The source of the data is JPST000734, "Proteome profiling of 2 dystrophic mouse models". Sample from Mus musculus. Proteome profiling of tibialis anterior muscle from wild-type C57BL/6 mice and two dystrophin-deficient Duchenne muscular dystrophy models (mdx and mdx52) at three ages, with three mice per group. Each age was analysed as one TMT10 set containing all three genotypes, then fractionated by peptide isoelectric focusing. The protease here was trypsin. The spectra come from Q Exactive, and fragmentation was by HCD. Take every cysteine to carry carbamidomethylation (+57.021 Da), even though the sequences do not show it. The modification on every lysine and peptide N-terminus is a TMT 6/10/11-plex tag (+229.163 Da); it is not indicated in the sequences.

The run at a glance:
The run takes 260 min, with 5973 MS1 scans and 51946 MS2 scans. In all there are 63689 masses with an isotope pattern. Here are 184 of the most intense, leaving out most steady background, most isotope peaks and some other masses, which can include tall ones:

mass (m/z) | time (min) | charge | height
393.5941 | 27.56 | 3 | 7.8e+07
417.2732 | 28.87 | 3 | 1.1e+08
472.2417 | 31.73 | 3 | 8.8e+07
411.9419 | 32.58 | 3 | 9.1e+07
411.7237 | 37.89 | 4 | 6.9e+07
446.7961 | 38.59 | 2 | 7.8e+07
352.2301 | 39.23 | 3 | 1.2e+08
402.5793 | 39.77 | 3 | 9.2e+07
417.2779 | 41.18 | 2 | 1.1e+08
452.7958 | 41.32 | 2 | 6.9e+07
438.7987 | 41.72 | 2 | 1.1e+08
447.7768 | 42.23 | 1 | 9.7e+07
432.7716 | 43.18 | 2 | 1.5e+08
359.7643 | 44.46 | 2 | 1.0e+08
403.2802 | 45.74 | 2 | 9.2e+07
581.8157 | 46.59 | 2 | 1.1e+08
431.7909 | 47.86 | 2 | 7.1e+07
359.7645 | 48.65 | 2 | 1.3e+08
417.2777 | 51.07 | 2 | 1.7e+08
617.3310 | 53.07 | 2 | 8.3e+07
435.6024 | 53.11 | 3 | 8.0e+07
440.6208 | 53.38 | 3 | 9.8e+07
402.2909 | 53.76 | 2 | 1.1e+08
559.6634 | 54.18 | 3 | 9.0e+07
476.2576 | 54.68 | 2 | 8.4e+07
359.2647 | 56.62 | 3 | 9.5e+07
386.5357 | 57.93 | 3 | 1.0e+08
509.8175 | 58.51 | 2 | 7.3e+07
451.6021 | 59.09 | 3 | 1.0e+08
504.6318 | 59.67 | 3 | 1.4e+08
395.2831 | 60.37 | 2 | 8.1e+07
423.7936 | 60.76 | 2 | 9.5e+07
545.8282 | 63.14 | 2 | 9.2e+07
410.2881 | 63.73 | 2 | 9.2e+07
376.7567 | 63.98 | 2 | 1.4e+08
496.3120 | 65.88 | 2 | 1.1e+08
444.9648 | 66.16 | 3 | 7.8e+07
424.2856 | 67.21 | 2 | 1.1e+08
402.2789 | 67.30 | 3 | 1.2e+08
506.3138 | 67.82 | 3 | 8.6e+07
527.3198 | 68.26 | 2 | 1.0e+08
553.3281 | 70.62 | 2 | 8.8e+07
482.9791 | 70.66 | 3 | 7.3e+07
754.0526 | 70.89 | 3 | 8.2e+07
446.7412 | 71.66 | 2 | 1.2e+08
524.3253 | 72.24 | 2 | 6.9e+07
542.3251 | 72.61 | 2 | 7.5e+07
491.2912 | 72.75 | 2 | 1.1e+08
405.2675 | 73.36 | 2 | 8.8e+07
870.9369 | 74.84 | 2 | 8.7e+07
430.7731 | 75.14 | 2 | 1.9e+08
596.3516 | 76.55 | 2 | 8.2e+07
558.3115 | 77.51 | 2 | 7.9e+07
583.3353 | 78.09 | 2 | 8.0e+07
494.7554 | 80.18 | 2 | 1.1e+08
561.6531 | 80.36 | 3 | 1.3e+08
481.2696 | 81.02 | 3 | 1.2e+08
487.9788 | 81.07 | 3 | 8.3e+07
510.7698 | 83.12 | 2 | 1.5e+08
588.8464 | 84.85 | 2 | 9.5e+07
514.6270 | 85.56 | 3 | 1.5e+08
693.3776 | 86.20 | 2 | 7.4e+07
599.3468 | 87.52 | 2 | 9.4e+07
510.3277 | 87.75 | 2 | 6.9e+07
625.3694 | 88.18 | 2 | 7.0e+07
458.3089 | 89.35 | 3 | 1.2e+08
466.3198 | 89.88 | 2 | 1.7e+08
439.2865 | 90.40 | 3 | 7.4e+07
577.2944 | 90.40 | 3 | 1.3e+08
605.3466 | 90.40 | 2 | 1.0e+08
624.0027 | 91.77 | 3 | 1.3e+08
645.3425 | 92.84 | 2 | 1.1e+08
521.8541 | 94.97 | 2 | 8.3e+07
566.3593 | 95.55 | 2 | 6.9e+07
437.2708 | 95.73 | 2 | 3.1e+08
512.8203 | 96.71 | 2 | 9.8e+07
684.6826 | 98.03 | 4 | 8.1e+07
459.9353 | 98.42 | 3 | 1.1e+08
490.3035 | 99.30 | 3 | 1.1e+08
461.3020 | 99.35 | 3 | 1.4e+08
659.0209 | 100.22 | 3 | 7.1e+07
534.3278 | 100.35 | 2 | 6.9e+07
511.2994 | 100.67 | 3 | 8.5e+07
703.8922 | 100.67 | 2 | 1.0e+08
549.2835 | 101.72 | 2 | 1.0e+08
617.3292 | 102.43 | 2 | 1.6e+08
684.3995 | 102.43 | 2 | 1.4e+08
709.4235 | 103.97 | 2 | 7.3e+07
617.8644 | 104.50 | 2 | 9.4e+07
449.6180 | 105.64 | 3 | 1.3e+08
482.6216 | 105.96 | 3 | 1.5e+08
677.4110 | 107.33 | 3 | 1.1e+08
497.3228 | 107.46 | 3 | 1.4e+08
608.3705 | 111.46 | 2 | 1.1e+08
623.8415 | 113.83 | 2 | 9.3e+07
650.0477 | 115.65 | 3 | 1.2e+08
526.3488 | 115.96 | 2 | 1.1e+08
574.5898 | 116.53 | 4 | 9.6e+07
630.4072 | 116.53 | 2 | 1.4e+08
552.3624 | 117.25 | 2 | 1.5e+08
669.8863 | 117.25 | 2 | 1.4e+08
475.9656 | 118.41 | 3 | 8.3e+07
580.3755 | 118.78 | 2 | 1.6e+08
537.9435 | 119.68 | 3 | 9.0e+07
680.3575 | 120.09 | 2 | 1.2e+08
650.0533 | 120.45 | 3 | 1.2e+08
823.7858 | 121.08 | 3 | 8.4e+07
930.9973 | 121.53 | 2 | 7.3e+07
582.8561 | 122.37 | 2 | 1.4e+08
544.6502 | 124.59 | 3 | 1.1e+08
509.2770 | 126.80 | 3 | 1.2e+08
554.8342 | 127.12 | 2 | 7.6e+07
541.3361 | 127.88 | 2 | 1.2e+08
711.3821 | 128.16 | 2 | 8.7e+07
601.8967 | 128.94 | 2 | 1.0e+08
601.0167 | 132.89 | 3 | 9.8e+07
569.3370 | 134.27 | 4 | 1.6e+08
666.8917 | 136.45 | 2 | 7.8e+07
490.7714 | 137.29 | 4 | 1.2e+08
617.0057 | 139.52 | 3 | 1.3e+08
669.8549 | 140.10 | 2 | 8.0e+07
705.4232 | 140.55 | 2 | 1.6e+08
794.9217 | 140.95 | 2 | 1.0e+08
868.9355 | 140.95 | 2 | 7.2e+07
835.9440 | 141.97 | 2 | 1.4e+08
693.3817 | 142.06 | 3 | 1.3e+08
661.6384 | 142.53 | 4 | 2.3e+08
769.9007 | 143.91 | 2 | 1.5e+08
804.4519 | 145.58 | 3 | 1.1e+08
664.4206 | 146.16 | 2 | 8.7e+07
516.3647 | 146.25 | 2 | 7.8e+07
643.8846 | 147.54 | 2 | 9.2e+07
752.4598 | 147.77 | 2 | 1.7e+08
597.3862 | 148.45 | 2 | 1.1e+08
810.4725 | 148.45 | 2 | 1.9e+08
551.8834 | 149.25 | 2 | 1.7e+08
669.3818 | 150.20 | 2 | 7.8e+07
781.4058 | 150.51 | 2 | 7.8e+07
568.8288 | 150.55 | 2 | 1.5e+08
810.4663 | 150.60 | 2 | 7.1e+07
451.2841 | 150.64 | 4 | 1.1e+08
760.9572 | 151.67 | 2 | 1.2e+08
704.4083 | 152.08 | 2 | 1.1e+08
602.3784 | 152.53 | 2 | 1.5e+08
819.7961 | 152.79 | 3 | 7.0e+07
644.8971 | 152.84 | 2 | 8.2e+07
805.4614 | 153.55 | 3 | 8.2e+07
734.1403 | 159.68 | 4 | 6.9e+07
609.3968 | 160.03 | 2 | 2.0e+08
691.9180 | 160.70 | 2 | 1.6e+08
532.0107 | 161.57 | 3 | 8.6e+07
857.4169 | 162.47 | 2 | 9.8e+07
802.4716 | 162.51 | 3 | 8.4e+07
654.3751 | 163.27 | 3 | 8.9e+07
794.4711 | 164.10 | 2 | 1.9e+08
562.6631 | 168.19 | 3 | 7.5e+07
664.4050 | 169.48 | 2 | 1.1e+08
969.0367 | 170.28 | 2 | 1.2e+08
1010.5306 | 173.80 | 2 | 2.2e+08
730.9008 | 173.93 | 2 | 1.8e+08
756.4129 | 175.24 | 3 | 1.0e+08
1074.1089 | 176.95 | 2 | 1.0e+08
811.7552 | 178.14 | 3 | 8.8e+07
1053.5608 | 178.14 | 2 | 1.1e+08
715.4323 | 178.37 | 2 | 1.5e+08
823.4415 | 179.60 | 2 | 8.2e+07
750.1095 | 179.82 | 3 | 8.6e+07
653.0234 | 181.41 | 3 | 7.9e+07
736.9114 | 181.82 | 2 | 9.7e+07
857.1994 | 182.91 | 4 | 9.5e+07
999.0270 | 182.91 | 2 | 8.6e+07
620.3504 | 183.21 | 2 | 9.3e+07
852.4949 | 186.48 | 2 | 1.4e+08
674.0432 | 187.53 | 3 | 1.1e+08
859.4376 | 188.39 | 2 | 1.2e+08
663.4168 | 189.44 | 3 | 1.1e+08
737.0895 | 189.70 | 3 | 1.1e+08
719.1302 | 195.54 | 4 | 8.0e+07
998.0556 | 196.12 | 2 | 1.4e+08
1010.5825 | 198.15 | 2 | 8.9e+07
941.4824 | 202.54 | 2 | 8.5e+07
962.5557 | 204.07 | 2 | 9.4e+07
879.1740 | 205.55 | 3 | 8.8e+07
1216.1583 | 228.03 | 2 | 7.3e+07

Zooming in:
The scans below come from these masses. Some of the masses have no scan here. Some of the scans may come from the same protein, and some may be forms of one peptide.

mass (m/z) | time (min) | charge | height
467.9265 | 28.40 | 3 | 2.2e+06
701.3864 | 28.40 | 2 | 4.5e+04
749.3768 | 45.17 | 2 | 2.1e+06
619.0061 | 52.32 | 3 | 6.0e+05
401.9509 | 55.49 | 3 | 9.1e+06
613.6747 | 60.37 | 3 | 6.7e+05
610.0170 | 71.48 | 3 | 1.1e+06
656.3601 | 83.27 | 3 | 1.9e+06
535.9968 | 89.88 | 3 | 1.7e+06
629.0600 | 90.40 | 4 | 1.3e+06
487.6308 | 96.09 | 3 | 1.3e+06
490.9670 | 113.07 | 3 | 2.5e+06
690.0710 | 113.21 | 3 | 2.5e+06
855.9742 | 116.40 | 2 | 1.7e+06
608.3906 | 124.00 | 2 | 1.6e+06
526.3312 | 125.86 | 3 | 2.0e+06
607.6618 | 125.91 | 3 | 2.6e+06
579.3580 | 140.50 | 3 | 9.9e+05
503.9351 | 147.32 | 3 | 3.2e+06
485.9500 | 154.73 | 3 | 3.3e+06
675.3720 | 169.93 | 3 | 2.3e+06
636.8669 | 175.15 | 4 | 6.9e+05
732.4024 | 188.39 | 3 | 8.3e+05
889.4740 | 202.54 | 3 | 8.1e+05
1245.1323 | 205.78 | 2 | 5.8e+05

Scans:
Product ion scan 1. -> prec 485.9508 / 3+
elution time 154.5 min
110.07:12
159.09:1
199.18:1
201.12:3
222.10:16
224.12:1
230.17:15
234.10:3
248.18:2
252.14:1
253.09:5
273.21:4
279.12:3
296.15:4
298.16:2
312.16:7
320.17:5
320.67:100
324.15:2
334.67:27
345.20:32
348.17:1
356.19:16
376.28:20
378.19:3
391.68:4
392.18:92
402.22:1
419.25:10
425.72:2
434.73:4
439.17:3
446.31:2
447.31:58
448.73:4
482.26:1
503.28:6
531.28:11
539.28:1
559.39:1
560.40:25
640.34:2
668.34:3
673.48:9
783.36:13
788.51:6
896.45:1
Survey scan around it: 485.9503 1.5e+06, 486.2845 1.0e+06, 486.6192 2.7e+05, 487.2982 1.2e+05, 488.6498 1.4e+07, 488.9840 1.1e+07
Top candidate: DWHDLIAK, 99%
Protein: Nebulin (Neb, A0A571BF58)
Peak labels:
b4++	392.18
y2	447.31
b1	345.20
b3++	334.67
y3	560.40
y1	376.28
whole tag	230.17
b4	783.36
H immonium	110.07
b2	531.28
y4	673.48
a2	503.28
y5	788.51
internal HD	253.09
internal WH-CO	296.15
b5++	448.73
internal WHD	439.17
b3	668.34
internal WH	324.15
a3	640.34
W immonium	159.09
b5	896.45

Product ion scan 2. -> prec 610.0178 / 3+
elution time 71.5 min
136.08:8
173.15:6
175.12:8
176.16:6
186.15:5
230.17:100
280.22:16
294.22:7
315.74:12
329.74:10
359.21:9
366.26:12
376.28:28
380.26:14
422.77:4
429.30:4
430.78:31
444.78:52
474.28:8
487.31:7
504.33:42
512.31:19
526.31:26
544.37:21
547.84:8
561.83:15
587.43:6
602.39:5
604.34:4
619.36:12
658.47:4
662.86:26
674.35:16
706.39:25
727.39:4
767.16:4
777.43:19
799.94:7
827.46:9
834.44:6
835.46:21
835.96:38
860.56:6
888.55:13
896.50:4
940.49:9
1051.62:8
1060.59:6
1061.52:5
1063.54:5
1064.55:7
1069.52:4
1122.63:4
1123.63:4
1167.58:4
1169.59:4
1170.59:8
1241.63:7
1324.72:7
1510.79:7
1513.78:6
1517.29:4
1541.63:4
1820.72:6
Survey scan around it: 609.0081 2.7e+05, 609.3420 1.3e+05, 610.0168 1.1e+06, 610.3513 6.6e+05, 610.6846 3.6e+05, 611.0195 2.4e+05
Top candidate: KATEYASDQK, 99%
Protein: Nebulin (Neb, A0A571BF58)
Peak labels:
whole tag	230.17
b4++	444.78
y2	504.33
y1	376.28
b5++	526.31
b8++	662.86
y4	706.39
y5	777.43
b6++	561.83
b3++	380.26
b4	888.55
y3	619.36
b2++	329.74
y6	940.49
y8	1170.59
b5	1051.62
Y immonium	136.08
b8	1324.72
y2-NH3	487.31
y9	1241.63
b1++	294.22
b1	587.43
a4	860.56
b2	658.47
prec-NH3+++	604.34

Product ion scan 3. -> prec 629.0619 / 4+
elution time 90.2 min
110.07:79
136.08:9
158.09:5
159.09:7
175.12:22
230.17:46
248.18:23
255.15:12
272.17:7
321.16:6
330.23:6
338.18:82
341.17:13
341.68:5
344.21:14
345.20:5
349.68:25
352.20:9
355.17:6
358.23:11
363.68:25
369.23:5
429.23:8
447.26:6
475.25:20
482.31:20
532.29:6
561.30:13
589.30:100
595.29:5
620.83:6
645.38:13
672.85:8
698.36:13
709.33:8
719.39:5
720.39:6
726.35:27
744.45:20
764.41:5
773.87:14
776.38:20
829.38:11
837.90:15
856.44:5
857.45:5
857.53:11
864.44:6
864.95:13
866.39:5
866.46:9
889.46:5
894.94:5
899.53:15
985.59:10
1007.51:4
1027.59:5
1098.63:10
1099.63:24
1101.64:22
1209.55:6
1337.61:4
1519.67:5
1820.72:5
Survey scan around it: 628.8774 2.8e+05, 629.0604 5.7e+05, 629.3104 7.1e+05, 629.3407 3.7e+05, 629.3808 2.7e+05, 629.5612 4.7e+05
Top candidate: NMNHIQSDNEYKQDYR, 99%
Protein: Nebulin (Neb, A0A571BF58)
Peak labels:
b3	589.30
y2	338.18
H immonium	110.07
whole tag	230.17
b4	726.35
b4++	363.68
y1	175.12
b2	475.25
y11++	837.90
b1	344.21
y10++	773.87
a4	698.36
a3	561.30
y11-NH3++	829.38
Y immonium	136.08
y8++	672.85
b4-NH3	709.33
a2	447.26
b4-NH3++	355.17
y2-NH3	321.16
y1-NH3	158.09
internal NEYK	764.41
Probable co-eluting peptide: QSSIVIQPR/2 at m/z 628.88, with y2 272.17, b3 532.29, b4 645.38, b5 744.45, b6 857.53, y8 899.53, b7 985.59

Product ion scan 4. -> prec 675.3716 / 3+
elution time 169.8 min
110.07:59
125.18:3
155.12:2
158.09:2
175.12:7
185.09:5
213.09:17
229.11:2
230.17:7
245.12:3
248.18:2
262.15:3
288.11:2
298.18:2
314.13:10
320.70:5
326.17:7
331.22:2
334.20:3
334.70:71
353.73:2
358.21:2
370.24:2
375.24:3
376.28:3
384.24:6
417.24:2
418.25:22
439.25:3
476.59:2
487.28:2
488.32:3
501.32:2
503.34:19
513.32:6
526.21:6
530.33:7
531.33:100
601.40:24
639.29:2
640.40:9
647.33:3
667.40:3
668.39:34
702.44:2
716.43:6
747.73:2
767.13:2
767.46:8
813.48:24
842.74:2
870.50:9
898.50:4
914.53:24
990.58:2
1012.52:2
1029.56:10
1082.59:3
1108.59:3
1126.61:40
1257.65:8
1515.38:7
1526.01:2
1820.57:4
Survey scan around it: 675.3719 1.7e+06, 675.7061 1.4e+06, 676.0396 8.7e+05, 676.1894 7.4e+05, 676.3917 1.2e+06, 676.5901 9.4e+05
Top candidate: TSIHVMPDTPDILLSR, 99%
Protein: Nebulin (Neb, A0A571BF58)
Peak labels:
b3	531.33
b4++	334.70
H immonium	110.07
y10	1126.61
b4	668.39
y8	914.53
y7	813.48
y5	601.40
b2	418.25
a3	503.34
internal PD	213.09
internal PDT	314.13
y9	1029.56
a6	870.50
a4	640.40
y11	1257.65
b5	767.46
internal PDI	326.17
y1	175.12
whole tag	230.17
y6	716.43
b5++	384.24
b3-H2O	513.32
internal PDTPD	526.21
internal PD-CO	185.09
b6	898.50
y2	262.15
y4	488.32
internal PDIL	439.25
y2-NH3	245.12
y3	375.24
y10-H2O	1108.59
b1	331.22
internal PDTPDI	639.29
y3-NH3	358.21
y1-NH3	158.09

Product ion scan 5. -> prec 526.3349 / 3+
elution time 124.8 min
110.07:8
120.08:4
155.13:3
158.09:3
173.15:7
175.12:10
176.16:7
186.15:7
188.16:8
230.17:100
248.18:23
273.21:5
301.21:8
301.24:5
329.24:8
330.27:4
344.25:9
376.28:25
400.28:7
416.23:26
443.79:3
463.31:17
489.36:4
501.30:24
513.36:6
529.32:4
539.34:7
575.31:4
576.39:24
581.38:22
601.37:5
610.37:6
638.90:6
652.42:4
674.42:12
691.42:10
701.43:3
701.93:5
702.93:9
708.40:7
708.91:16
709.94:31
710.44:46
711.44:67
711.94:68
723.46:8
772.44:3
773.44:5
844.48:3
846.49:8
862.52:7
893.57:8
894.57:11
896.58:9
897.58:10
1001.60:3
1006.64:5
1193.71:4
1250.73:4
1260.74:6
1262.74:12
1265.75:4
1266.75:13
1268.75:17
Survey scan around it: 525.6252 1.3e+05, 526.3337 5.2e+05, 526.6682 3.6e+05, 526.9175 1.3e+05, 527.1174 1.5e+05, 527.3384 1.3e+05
Top candidate: ADLKDLSK, 99%
Protein: Nebulin (Neb, A0A571BF58)
Peak labels:
whole tag	230.17
b2	416.23
y1	376.28
b5++	501.30
y3	576.39
y6++	581.38
y2	463.31
y4	691.42
b1	301.21
y7++	638.90
a1	273.21
b7++	601.37
b3	529.32
b5	1001.60
b4++	443.79

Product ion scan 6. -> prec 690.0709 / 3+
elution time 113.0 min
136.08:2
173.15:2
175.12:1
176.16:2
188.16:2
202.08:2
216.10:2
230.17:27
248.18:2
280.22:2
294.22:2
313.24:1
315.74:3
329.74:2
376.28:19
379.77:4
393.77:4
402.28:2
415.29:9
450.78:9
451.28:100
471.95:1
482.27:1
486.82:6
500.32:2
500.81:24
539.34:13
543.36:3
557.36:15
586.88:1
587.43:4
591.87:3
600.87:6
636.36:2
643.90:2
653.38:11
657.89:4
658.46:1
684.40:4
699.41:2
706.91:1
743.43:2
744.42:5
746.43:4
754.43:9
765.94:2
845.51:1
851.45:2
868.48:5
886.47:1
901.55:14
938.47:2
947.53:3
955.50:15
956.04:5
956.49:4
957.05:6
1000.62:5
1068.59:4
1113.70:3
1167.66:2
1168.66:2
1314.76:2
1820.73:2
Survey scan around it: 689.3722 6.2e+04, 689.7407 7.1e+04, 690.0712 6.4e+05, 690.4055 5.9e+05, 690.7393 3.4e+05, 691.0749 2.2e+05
Top candidate: KAQDVISNTNYK, 99%
Protein: Nebulin (Neb, A0A571BF58)
Peak labels:
b4++	451.28
whole tag	230.17
b5++	500.81
y1	376.28
y6	955.50
b6++	557.36
b4	901.55
y2	539.34
y3	653.38
y4	754.43
b7++	600.87
b5	1000.62
y5	868.48
y7	1068.59
y6 13C	956.49
b3++	393.77
prec-NH3+++	684.40
b8++	657.89
b1	587.43
b6	1113.70
b7-H2O++	591.87
y5-NH3	851.45
b1++	294.22
y3-NH3	636.36
y6-NH3	938.47
internal NT	216.10
y8 13C	1168.66
Y immonium	136.08
y8	1167.66
internal SN	202.08
b2++	329.74
b9-H2O++	699.41
b2	658.46

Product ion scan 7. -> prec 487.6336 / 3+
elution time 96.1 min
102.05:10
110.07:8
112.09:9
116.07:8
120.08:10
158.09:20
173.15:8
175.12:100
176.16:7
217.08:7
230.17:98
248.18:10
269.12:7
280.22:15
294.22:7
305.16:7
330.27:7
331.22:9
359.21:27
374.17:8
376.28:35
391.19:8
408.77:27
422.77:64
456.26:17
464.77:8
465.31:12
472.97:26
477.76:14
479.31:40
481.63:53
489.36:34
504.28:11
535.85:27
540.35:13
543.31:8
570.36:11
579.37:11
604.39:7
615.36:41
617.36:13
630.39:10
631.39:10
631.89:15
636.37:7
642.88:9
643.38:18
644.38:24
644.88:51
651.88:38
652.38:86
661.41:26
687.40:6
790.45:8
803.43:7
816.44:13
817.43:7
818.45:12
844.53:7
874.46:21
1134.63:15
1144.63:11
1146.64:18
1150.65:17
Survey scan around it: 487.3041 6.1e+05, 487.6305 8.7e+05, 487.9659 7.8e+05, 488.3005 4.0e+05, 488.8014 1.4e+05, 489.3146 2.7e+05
Top candidate: KAGEILSER, 99%
Protein: Nebulin (Neb, A0A571BF58)
Peak labels:
y1	175.12
whole tag	230.17
b4++	422.77
prec-H2O+++	481.63
b5++	479.31
b6++	535.85
y8	874.46
y1-NH3	158.09
y5	617.36
b7-H2O++	570.36
y4	504.28
b7++	579.37
E immonium	102.05
R-NH3 immonium	112.09
y3-NH3	374.17
y3	391.19
b4	844.53
b1++	294.22
y7	803.43

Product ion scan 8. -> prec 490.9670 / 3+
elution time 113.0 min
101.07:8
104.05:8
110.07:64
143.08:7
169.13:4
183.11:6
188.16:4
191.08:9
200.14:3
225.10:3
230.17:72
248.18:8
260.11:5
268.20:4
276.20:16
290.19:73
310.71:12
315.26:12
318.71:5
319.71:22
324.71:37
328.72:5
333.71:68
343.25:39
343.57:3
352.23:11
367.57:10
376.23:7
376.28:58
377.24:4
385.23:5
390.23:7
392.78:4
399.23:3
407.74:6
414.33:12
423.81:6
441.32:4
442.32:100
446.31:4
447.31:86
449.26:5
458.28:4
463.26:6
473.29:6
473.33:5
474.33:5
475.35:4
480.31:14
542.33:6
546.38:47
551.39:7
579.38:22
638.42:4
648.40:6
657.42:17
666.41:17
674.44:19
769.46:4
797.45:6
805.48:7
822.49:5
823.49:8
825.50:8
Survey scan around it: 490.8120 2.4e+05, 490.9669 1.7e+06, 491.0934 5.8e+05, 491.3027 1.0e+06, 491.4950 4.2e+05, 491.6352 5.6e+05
Top candidate: LVHSMQVAK, 99%
Protein: Nebulin (Neb, A0A571BF58)
Peak labels:
b2	442.32
y2	447.31
b3++	290.19
whole tag	230.17
b4++	333.71
H immonium	110.07
y1	376.28
y3	546.38
b1	343.25
b4-H2O++	324.71
b3	579.38
y4	674.44
y4-NH3	657.42
b4	666.41
a1	315.26
a2	414.33
Q immonium	101.07
M immonium	104.05
b5-H2O++	390.23
a3	551.39
y5	805.48
b5	797.45
b6++	463.26
b4-H2O	648.40
internal MQ	260.11
a4	638.42
a5	769.46
b5++	399.23
internal HS	225.10

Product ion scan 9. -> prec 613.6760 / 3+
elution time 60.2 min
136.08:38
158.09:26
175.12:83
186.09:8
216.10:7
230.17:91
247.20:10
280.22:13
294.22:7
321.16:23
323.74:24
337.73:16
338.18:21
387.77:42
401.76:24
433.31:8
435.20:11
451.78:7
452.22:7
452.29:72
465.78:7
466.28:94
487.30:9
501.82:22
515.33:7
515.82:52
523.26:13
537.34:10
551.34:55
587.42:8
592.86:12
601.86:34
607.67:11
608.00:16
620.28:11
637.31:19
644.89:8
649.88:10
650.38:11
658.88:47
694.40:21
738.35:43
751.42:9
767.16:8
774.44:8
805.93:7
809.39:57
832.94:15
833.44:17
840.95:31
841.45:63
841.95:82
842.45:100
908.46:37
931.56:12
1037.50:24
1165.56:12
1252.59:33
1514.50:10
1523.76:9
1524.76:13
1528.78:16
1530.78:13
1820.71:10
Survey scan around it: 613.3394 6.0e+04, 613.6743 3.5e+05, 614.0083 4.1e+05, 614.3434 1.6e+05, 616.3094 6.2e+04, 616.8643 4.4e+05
Top candidate: KSQEVATNANYR, 99%
Protein: Nebulin (Neb, A0A571BF58)
Peak labels:
b4++	466.28
whole tag	230.17
y1	175.12
y7	809.39
b6++	551.34
b5++	515.82
b8++	658.88
y6	738.35
Y immonium	136.08
y8	908.46
b7++	601.86
y11	1252.59
y1-NH3	158.09
y9	1037.50
b3++	401.76
y2-NH3	321.16
b9++	694.40
y2	338.18
y5	637.31
prec-NH3+++	608.00
b2++	337.73
y4	523.26
y10	1165.56
b4	931.56
b7-H2O++	592.86
y3-NH3	435.20
b8-H2O++ 13C	650.38
y5-NH3	620.28
prec-H2O+++	607.67
b8-H2O++	649.88
b10++	751.42
internal NA	186.09
b1	587.42
y3	452.22
internal SQ	216.10
b1++	294.22

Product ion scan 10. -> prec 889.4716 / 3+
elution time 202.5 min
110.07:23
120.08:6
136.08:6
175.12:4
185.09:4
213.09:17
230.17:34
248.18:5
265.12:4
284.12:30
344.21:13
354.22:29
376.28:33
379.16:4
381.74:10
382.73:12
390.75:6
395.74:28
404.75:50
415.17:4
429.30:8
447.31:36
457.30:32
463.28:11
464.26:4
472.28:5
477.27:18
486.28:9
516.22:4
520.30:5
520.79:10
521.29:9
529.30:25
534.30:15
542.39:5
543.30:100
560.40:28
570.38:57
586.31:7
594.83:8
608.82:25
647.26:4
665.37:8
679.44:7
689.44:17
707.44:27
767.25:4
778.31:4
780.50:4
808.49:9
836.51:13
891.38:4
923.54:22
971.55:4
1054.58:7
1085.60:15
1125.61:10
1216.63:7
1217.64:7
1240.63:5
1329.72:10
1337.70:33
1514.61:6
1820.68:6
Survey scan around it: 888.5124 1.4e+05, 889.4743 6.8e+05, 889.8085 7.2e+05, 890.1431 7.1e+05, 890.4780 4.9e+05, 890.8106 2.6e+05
Top candidate: NIIHTYNMLPDAMSFELAK, 99%
Protein: Nebulin (Neb, A0A571BF58)
Peak labels:
b7++	543.30
b3	570.38
b5++	404.75
y2	447.31
whole tag	230.17
y1	376.28
y10	1337.70
b2	457.30
internal PDA	284.12
b4++	354.22
b5-H2O++	395.74
y3	560.40
b4	707.44
b8++	608.82
H immonium	110.07
y6	923.54
b6-H2O++	477.27
internal PD	213.09
y4	689.44
b7-H2O++	534.30
b7	1085.60
y5	836.51
b1	344.21
b9	1329.72
y8	1125.61
b5	808.49
b6++	486.28
b9++	665.37
a2	429.30
a4	679.44
b8 13C	1217.64
y7	1054.58
b8	1216.63
Y immonium	136.08
F immonium	120.08
a3	542.39
internal PD-CO	185.09
internal HTYN	516.22
internal TYN	379.16
internal TY	265.12
b6	971.55
internal PDAM	415.17
a5	780.50

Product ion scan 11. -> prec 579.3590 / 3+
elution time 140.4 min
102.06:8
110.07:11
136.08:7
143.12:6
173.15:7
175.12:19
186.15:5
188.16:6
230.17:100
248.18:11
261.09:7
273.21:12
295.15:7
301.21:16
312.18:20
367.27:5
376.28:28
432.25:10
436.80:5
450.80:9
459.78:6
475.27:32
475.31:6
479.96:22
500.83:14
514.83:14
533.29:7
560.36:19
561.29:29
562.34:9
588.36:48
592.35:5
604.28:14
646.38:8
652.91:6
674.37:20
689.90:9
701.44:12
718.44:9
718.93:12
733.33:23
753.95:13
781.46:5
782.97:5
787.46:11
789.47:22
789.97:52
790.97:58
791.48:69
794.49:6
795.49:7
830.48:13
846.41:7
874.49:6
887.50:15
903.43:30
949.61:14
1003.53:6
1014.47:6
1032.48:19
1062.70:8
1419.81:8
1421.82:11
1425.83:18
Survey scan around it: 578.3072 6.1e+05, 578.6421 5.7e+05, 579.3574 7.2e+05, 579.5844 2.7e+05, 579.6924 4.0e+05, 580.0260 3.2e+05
Top candidate: AMEIISEKK, 99%
Protein: Nebulin (Neb, A0A571BF58)
Peak labels:
whole tag	230.17
b3	561.29
y1	376.28
b4	674.37
b1	301.21
y4	949.61
a1	273.21
y8++ 13C	718.93
b5	787.46
b2	432.25
y8++	718.44
E immonium	102.06
y5	1062.70
a4	646.38
a3	533.29
b6	874.49
b7	1003.53
y7++	652.91
y4++	475.31
y2++	367.27

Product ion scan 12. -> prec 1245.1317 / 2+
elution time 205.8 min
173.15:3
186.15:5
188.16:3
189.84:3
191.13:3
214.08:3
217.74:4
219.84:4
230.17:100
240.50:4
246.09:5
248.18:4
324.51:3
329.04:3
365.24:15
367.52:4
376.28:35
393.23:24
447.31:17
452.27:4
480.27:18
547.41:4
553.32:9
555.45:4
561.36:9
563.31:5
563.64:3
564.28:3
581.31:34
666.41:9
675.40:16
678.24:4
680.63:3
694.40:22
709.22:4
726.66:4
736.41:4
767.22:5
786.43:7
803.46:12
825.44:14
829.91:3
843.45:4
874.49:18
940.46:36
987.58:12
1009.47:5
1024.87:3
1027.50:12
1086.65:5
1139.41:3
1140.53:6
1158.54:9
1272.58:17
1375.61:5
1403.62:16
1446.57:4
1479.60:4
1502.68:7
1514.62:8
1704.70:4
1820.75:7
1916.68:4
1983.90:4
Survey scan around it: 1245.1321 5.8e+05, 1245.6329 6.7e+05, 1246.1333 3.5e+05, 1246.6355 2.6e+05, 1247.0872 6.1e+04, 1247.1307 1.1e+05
Top candidate: YSTLMDSMNMVLAQNNAK, 99%
Protein: Nebulin (Neb, A0A571BF58)
Peak labels:
whole tag	230.17
b6	940.46
y1	376.28
b3	581.31
b1	393.23
b4	694.40
y6	874.49
b2	480.27
y2	447.31
b9	1272.58
b10	1403.62
y4	675.40
a1	365.24
b5	825.44
b7	1027.50
y5	803.46
y7	987.58
b8	1158.54
a4	666.41
a3	553.32
y3	561.36
y5-NH3	786.43
b11	1502.68
b8-H2O	1140.53
a10	1375.61
internal MN	246.09
b3-H2O	563.31
y8	1086.65
a2	452.27

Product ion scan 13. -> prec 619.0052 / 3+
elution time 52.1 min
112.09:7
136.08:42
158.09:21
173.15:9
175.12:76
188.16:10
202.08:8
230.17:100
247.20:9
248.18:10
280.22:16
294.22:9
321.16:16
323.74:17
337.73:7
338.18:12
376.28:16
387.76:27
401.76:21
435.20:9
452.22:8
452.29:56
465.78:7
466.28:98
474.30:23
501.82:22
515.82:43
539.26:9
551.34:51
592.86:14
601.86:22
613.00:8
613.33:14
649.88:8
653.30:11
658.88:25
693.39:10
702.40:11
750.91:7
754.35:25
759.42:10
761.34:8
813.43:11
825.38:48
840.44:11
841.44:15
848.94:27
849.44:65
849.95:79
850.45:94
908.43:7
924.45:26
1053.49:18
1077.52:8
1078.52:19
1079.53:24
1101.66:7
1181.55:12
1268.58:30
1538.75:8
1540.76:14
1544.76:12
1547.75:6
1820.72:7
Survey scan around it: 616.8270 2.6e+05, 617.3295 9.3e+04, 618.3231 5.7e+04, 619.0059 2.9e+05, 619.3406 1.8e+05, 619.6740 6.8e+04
Top candidate: KSQEVATNSNYR, 99%
Protein: Nebulin (Neb, A0A571BF58)
Peak labels:
whole tag	230.17
b4++	466.28
y1	175.12
b6++	551.34
y7	825.38
b5++	515.82
Y immonium	136.08
y11	1268.58
y8	924.45
b8++	658.88
y6	754.35
b7++	601.86
b3++	401.76
y1-NH3	158.09
y9	1053.49
y2-NH3	321.16
prec-NH3+++	613.33
b7-H2O++	592.86
y10	1181.55
y2	338.18
y5	653.30
b9++	702.40
b10++	759.42
b9-H2O++	693.39
b1++	294.22
y4	539.26
y3-NH3	435.20
internal NS	202.08
b8-H2O++	649.88
prec-H2O+++	613.00
y3	452.22
b2++	337.73
b6	1101.66
b10-NH3++	750.91
R-NH3 immonium	112.09

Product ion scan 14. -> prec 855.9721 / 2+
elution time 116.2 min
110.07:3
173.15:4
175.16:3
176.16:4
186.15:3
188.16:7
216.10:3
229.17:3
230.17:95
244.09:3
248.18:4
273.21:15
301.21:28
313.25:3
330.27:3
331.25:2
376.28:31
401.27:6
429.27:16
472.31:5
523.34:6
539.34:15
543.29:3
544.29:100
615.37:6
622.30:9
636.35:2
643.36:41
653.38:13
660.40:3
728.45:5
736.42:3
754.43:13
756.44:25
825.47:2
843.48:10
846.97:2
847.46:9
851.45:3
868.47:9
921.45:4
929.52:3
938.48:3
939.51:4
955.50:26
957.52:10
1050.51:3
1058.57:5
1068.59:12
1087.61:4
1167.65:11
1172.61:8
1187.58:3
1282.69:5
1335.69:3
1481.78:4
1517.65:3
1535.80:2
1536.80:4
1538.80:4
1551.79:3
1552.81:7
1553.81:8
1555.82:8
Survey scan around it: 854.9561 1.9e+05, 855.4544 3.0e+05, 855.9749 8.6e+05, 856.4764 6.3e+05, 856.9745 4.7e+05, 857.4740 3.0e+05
Compared with scan 6, this peptide measures about 357.26 Da lighter. Shared peaks include that scan's y1, y2, y3, y4, y5, y6, y7 and y8. Moved by the same mass: that scan's b2 to 301.21 (b1 here), b4 to 544.29 (b3 here), b5 to 643.36 (b4 here), b6 to 756.44 (b5 here).
Top candidate: AQDVISNTNYK, 99%
Protein: Nebulin (Neb, A0A571BF58)
Peak labels:
b3	544.29
whole tag	230.17
b4	643.36
y1	376.28
b1	301.21
y6	955.50
b5	756.44
b2	429.27
y2	539.34
a1	273.21
y3	653.38
y4	754.43
y7	1068.59
y8	1167.65
b6	843.48
b7	957.52
prec-NH3++	847.46
y5	868.47
b9	1172.61
a2	401.27
a4	615.37
a5	728.45
b8	1058.57
y9	1282.69
b7-H2O	939.51
y6-NH3	938.48
a7	929.52
internal QD	244.09
y4-H2O	736.42
y5-NH3	851.45
internal NT	216.10
y3-NH3	636.35
b6-H2O	825.47
prec-H2O++	846.97

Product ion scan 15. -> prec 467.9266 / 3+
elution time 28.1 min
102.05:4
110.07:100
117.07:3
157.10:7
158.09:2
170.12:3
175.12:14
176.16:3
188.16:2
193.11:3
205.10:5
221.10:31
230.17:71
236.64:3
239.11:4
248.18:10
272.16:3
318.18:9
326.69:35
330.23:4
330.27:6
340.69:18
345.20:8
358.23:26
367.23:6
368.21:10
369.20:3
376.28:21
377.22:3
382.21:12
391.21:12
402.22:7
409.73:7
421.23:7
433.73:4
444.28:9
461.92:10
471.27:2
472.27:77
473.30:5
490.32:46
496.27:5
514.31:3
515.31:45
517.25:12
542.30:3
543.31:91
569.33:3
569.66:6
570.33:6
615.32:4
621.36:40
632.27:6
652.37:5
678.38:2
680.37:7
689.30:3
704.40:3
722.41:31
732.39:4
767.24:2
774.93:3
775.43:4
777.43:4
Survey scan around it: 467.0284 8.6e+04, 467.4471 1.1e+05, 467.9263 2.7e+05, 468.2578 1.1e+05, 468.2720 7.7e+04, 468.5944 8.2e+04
Top candidate: QNAHTMNK, 99%
Protein: Nebulin (Neb, A0A571BF58)
Peak labels:
H immonium	110.07
b3	543.31
b2	472.27
whole tag	230.17
y2	490.32
a3	515.31
y3	621.36
y4	722.41
b1	358.23
y1	376.28
b4++	340.69
b5++	391.21
b5-H2O++	382.21
prec-H2O+++	461.92
a2	444.28
b4	680.37
y5-H2O++	421.23
y2-NH3	473.30
a4	652.37
internal HT	239.11
a1	330.23
y4-H2O	704.40

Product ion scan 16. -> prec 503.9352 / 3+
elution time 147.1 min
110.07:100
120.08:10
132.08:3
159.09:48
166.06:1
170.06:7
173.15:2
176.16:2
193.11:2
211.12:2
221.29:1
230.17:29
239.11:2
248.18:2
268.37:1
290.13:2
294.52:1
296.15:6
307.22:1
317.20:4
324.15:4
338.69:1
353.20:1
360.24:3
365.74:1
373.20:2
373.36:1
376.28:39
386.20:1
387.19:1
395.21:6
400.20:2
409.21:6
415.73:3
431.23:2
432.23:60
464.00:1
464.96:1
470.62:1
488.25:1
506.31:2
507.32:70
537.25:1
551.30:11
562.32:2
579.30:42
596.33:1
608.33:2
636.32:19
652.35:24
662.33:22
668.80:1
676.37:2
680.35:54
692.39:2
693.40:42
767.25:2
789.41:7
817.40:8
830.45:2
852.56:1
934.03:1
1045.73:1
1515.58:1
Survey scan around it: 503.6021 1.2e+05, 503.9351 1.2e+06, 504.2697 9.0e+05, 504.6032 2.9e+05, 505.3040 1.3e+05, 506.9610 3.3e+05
Top candidate: SDFTHWMK, 99%
Protein: Nebulin (Neb, A0A571BF58)
Peak labels:
H immonium	110.07
y2	507.32
b2	432.23
b4	680.35
W immonium	159.09
y3	693.40
b3	579.30
y1	376.28
whole tag	230.17
a4	652.35
b4-H2O	662.33
a3	551.30
F immonium	120.08
b5	817.40
a5	789.41
internal HW-CO	296.15
b5++	409.21
internal HW	324.15
b1	317.20
y4++	415.73
internal TH	239.11
y4	830.45
y3-NH3	676.37
internal TH-CO	211.12
b5-H2O++	400.20
y3-NH3++	338.69

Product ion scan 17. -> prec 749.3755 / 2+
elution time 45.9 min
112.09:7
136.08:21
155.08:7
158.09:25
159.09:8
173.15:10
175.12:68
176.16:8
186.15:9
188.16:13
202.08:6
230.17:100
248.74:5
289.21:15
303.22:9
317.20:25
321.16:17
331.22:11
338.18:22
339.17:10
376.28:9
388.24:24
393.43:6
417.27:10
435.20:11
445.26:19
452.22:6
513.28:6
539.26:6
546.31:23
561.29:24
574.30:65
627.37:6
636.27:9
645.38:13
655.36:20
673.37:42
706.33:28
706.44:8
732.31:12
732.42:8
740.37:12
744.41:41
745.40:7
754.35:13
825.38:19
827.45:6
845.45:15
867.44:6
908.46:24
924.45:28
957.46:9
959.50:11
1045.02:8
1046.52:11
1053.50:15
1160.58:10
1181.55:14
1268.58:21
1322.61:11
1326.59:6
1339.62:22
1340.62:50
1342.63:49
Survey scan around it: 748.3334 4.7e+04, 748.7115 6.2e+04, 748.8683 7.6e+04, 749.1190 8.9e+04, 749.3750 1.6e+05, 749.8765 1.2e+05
Relative to scan 13, this peptide measures about 357.26 Da lighter. The peaks in common include scan 13's y2, y3, y4, y6, y7, y8, y9 and y10. Moved by the same mass: scan 13's b6 to 744.41 (b5 here).
Top candidate: SQEVATNSNYR, 99%
Protein: Nebulin (Neb, A0A571BF58)
Peak labels:
whole tag	230.17
y1	175.12
b3	574.30
b4	673.37
b5	744.41
y8	924.45
y1-NH3	158.09
b1	317.20
a3	546.31
y2	338.18
Y immonium	136.08
b4-H2O	655.36
y7	825.38
b2	445.26
y2-NH3	321.16
b6	845.45
a1	289.21
y9	1053.50
y10	1181.55
a4	645.38
y6	754.35
prec-H2O++	740.37
y3-NH3	435.20
b7	959.50
b8	1046.52
b9	1160.58
a2	417.27
y5-NH3	636.27
b5 13C	745.40
R-NH3 immonium	112.09
y4	539.26
b6-H2O	827.45
y3	452.22
internal NS	202.08

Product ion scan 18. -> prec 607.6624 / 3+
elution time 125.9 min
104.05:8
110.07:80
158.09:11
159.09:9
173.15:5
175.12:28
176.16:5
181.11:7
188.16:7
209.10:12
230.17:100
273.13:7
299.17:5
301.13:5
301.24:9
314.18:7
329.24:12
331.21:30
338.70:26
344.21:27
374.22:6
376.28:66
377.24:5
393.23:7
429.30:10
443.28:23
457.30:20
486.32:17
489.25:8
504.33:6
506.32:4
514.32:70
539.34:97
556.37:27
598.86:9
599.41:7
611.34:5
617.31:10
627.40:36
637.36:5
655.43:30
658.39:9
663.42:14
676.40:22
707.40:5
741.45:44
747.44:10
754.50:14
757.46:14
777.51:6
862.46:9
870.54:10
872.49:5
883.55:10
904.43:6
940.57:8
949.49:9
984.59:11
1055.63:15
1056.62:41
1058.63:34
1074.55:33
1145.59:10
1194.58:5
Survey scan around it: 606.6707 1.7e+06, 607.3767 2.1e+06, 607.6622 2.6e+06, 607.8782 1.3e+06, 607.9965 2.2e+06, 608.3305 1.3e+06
Top candidate: VNAINMSDAHYK, 99%
Protein: Nebulin (Neb, A0A571BF58)
Peak labels:
whole tag	230.17
y2	539.34
H immonium	110.07
b3	514.32
y1	376.28
b5	741.45
b4	627.40
b8	1074.55
y3++	338.70
b2	443.28
y3	676.40
a3	486.32
b1	329.24
internal AH	209.10
b9	1145.59
y4	747.44
y5	862.46
y3-H2O	658.39
y6	949.49
a1	301.24
M immonium	104.05
internal HY-CO	273.13
internal AH-CO	181.11
a4	599.41
y4++	374.22
internal HY	301.13
b6	872.49
internal NAI	299.17
y8	1194.58
Probable co-eluting peptide: GSDQWTHISTVK/3 at m/z 606.33, with b3 489.25, b4 617.31, y4 663.42, b6 904.43

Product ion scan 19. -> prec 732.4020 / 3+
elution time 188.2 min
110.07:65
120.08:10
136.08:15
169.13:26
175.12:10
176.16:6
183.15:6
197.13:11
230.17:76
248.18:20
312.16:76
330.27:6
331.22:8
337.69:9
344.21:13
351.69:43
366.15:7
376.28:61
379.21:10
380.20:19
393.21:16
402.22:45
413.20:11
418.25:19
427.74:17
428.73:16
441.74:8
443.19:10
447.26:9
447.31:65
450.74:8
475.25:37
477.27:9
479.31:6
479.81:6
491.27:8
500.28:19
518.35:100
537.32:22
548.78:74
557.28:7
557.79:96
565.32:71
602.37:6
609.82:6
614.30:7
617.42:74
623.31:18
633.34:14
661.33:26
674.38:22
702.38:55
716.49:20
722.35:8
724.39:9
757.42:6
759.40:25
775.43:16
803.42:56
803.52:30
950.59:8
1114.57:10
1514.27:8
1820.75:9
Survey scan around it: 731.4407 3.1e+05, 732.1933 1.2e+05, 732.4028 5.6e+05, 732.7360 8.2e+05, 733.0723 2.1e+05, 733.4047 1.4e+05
Top candidate: TSFHTPVDMFSVVAAK, 99%
Protein: Nebulin (Neb, A0A571BF58)
Peak labels:
y3	518.35
b8++	557.79
internal PVD	312.16
whole tag	230.17
y4	617.42
b8-H2O++	548.78
b3	565.32
y2	447.31
H immonium	110.07
y1	376.28
b5	803.42
b4	702.38
b5++	402.22
b4++	351.69
y6	803.52
internal PV-CO	169.13
a3	537.32
a4	674.38
y5	716.49
b2	418.25
b7++	500.28
b9++	623.31
a5	775.43
b5-H2O++	393.21
internal TPVD	413.20
internal PV	197.13
F immonium	120.08
internal PVDM	443.19
b8	1114.57
b7-H2O++	491.27
b1	331.22
b6-H2O++	441.74
y7	950.59
b6++	450.74
b9-H2O++	614.30
internal MFS	366.15

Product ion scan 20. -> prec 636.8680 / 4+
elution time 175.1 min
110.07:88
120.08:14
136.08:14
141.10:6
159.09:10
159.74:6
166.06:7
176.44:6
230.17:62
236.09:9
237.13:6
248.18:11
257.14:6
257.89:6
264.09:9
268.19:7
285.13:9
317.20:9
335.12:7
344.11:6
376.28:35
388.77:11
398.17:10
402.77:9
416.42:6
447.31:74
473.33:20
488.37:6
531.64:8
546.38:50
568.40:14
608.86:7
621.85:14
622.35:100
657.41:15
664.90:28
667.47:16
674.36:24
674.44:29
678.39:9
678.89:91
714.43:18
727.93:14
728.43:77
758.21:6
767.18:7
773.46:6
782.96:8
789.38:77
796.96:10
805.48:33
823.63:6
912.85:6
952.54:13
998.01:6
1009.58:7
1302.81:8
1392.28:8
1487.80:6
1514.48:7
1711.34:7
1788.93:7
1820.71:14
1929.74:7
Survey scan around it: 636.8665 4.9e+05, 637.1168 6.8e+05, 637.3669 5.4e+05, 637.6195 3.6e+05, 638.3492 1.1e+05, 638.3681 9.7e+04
Top candidate: SLEDDPKLVHFMQVAK, 99%
Protein: Nebulin (Neb, A0A571BF58)
Peak labels:
b7++	622.35
b8++	678.89
H immonium	110.07
b9++	728.43
b5	789.38
y2	447.31
whole tag	230.17
y3	546.38
y1	376.28
y5	805.48
y4	674.44
b4	674.36
internal PKLV	667.47
y4-NH3	657.41
F immonium	120.08
internal PKL	568.40
y6	952.54
b10++	796.96
internal HF	285.13
b1	317.20
b10+++	531.64
internal VH	237.13
internal HF-CO	257.14

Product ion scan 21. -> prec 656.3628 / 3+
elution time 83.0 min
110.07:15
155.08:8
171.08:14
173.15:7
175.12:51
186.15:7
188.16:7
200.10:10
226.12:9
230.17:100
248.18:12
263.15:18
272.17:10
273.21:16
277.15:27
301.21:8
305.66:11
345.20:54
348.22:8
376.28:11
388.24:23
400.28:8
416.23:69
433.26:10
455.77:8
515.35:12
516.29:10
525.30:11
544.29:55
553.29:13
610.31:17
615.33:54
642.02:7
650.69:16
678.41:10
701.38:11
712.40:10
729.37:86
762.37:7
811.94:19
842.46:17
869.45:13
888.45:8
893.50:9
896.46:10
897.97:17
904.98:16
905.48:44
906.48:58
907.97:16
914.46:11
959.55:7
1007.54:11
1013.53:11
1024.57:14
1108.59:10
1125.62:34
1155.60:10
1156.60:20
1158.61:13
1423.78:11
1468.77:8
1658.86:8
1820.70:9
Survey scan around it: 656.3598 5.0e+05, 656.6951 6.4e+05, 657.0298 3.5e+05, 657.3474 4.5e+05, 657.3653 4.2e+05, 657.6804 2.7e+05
Top candidate: DAQANITNTNYKR, 99%
Protein: Nebulin (Neb, A0A571BF58)
Peak labels:
whole tag	230.17
b5	729.37
b2	416.23
b3	544.29
b4	615.33
b1	345.20
y1	175.12
y7	1125.62
a2	388.24
y12++	811.94
b6	842.46
prec-NH3+++	650.69
y6	1024.57
y2-NH3	515.35
y6-NH3	1007.54
a5	701.38
y10	1423.78
a3	516.29
y3-NH3	678.41
y7-NH3	1108.59
y10++	712.40
internal AQ	200.10
y5-NH3	893.50
y5++	455.77
y3++	348.22

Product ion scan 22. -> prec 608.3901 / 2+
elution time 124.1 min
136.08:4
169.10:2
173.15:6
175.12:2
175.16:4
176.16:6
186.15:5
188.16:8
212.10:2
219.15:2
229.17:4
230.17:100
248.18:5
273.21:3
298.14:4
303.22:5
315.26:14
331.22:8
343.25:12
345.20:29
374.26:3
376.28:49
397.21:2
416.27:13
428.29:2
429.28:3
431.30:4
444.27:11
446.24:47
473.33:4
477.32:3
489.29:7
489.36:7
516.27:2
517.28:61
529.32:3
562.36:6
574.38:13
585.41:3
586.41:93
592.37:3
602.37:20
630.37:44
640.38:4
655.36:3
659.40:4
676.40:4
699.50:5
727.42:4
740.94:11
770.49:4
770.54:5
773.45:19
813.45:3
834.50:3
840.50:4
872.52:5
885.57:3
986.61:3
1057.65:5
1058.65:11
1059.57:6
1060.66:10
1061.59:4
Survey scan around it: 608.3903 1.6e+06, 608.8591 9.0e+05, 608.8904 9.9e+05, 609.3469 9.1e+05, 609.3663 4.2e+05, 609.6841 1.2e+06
Top candidate: TDAIPIK, 99%
Protein: Nebulin (Neb, A0A571BF58)
Peak labels:
whole tag	230.17
y3	586.41
b3	517.28
y1	376.28
b2	446.24
b4	630.37
a4	602.37
b1	331.22
y2	489.36
a3	489.29
y4	699.50
a1	303.22
b6	840.50
b5	727.42
y6	885.57
internal DAIP	397.21

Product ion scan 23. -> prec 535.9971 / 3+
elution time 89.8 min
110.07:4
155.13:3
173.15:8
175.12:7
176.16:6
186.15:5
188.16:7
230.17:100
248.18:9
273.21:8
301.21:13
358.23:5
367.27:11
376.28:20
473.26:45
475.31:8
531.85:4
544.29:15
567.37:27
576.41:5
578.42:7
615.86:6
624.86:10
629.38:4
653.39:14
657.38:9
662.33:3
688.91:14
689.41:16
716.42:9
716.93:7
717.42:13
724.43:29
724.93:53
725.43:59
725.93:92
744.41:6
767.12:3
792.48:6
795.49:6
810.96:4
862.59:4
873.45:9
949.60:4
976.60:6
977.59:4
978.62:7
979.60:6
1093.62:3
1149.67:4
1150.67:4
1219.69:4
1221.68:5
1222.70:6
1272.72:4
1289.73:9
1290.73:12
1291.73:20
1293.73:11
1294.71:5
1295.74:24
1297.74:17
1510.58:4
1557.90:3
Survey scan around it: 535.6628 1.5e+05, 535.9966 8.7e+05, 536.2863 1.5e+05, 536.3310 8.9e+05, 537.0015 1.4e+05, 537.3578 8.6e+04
Top candidate: AGDALSEKK, 99%
Protein: Nebulin (Neb, A0A571BF58)
Peak labels:
whole tag	230.17
b3	473.26
y6++	567.37
y1	376.28
b4	544.29
y8++	653.39
b1	301.21
y2++	367.27
a6	716.42
b5	657.38
b7	873.45
a1	273.21
y4++	475.31
b6	744.41
b8++	615.86
b2	358.23
a5	629.38
y5++	531.85
y4	949.60

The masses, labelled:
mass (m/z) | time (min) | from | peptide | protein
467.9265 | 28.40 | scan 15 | QNAHTMNK | Neb
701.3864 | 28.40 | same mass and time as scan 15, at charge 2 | QNAHTMNK | Neb
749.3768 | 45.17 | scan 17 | SQEVATNSNYR | Neb
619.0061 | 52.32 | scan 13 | KSQEVATNSNYR | Neb
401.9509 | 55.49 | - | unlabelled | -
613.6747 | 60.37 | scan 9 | KSQEVATNANYR | Neb
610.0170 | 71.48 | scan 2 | KATEYASDQK | Neb
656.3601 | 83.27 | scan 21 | DAQANITNTNYKR | Neb
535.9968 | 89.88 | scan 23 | AGDALSEKK | Neb
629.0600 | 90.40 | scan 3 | NMNHIQSDNEYKQDYR | Neb
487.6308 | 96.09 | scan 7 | KAGEILSER | Neb
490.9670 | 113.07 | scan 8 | LVHSMQVAK | Neb
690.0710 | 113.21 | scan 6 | KAQDVISNTNYK | Neb
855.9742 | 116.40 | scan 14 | AQDVISNTNYK | Neb
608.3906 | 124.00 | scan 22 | TDAIPIK | Neb
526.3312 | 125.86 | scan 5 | ADLKDLSK | Neb
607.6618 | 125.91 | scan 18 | VNAINMSDAHYK | Neb
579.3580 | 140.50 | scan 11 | AMEIISEKK | Neb
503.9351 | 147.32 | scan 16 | SDFTHWMK | Neb
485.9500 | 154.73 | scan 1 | DWHDLIAK | Neb
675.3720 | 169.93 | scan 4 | TSIHVMPDTPDILLSR | Neb
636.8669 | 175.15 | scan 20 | SLEDDPKLVHFMQVAK | Neb
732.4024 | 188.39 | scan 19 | TSFHTPVDMFSVVAAK | Neb
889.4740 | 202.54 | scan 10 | NIIHTYNMLPDAMSFELAK | Neb
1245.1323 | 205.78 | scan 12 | YSTLMDSMNMVLAQNNAK | Neb

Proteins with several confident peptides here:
- Scans 1, 2, 3, 4, 5, 6, 7, 8, 9, 10, 11, 12, 13, 14, 15, 16, 17, 18, 19, 20, 21, 22 and 23: 23 peptides of Nebulin (Neb, A0A571BF58). These scans cover residues 1049-1056, 1146-1157, 1214-1222, 1294-1301, 1525-1536, 1634-1645, 1677-1684, 1701-1709, 1753-1768, 1831-1846, 1862-1908, 1946-1954, 1964-1981, 2039-2045, 2082-2090, 2122-2134, 2153-2168, 2189-2198 and 2222-2229 of its 7523 residues.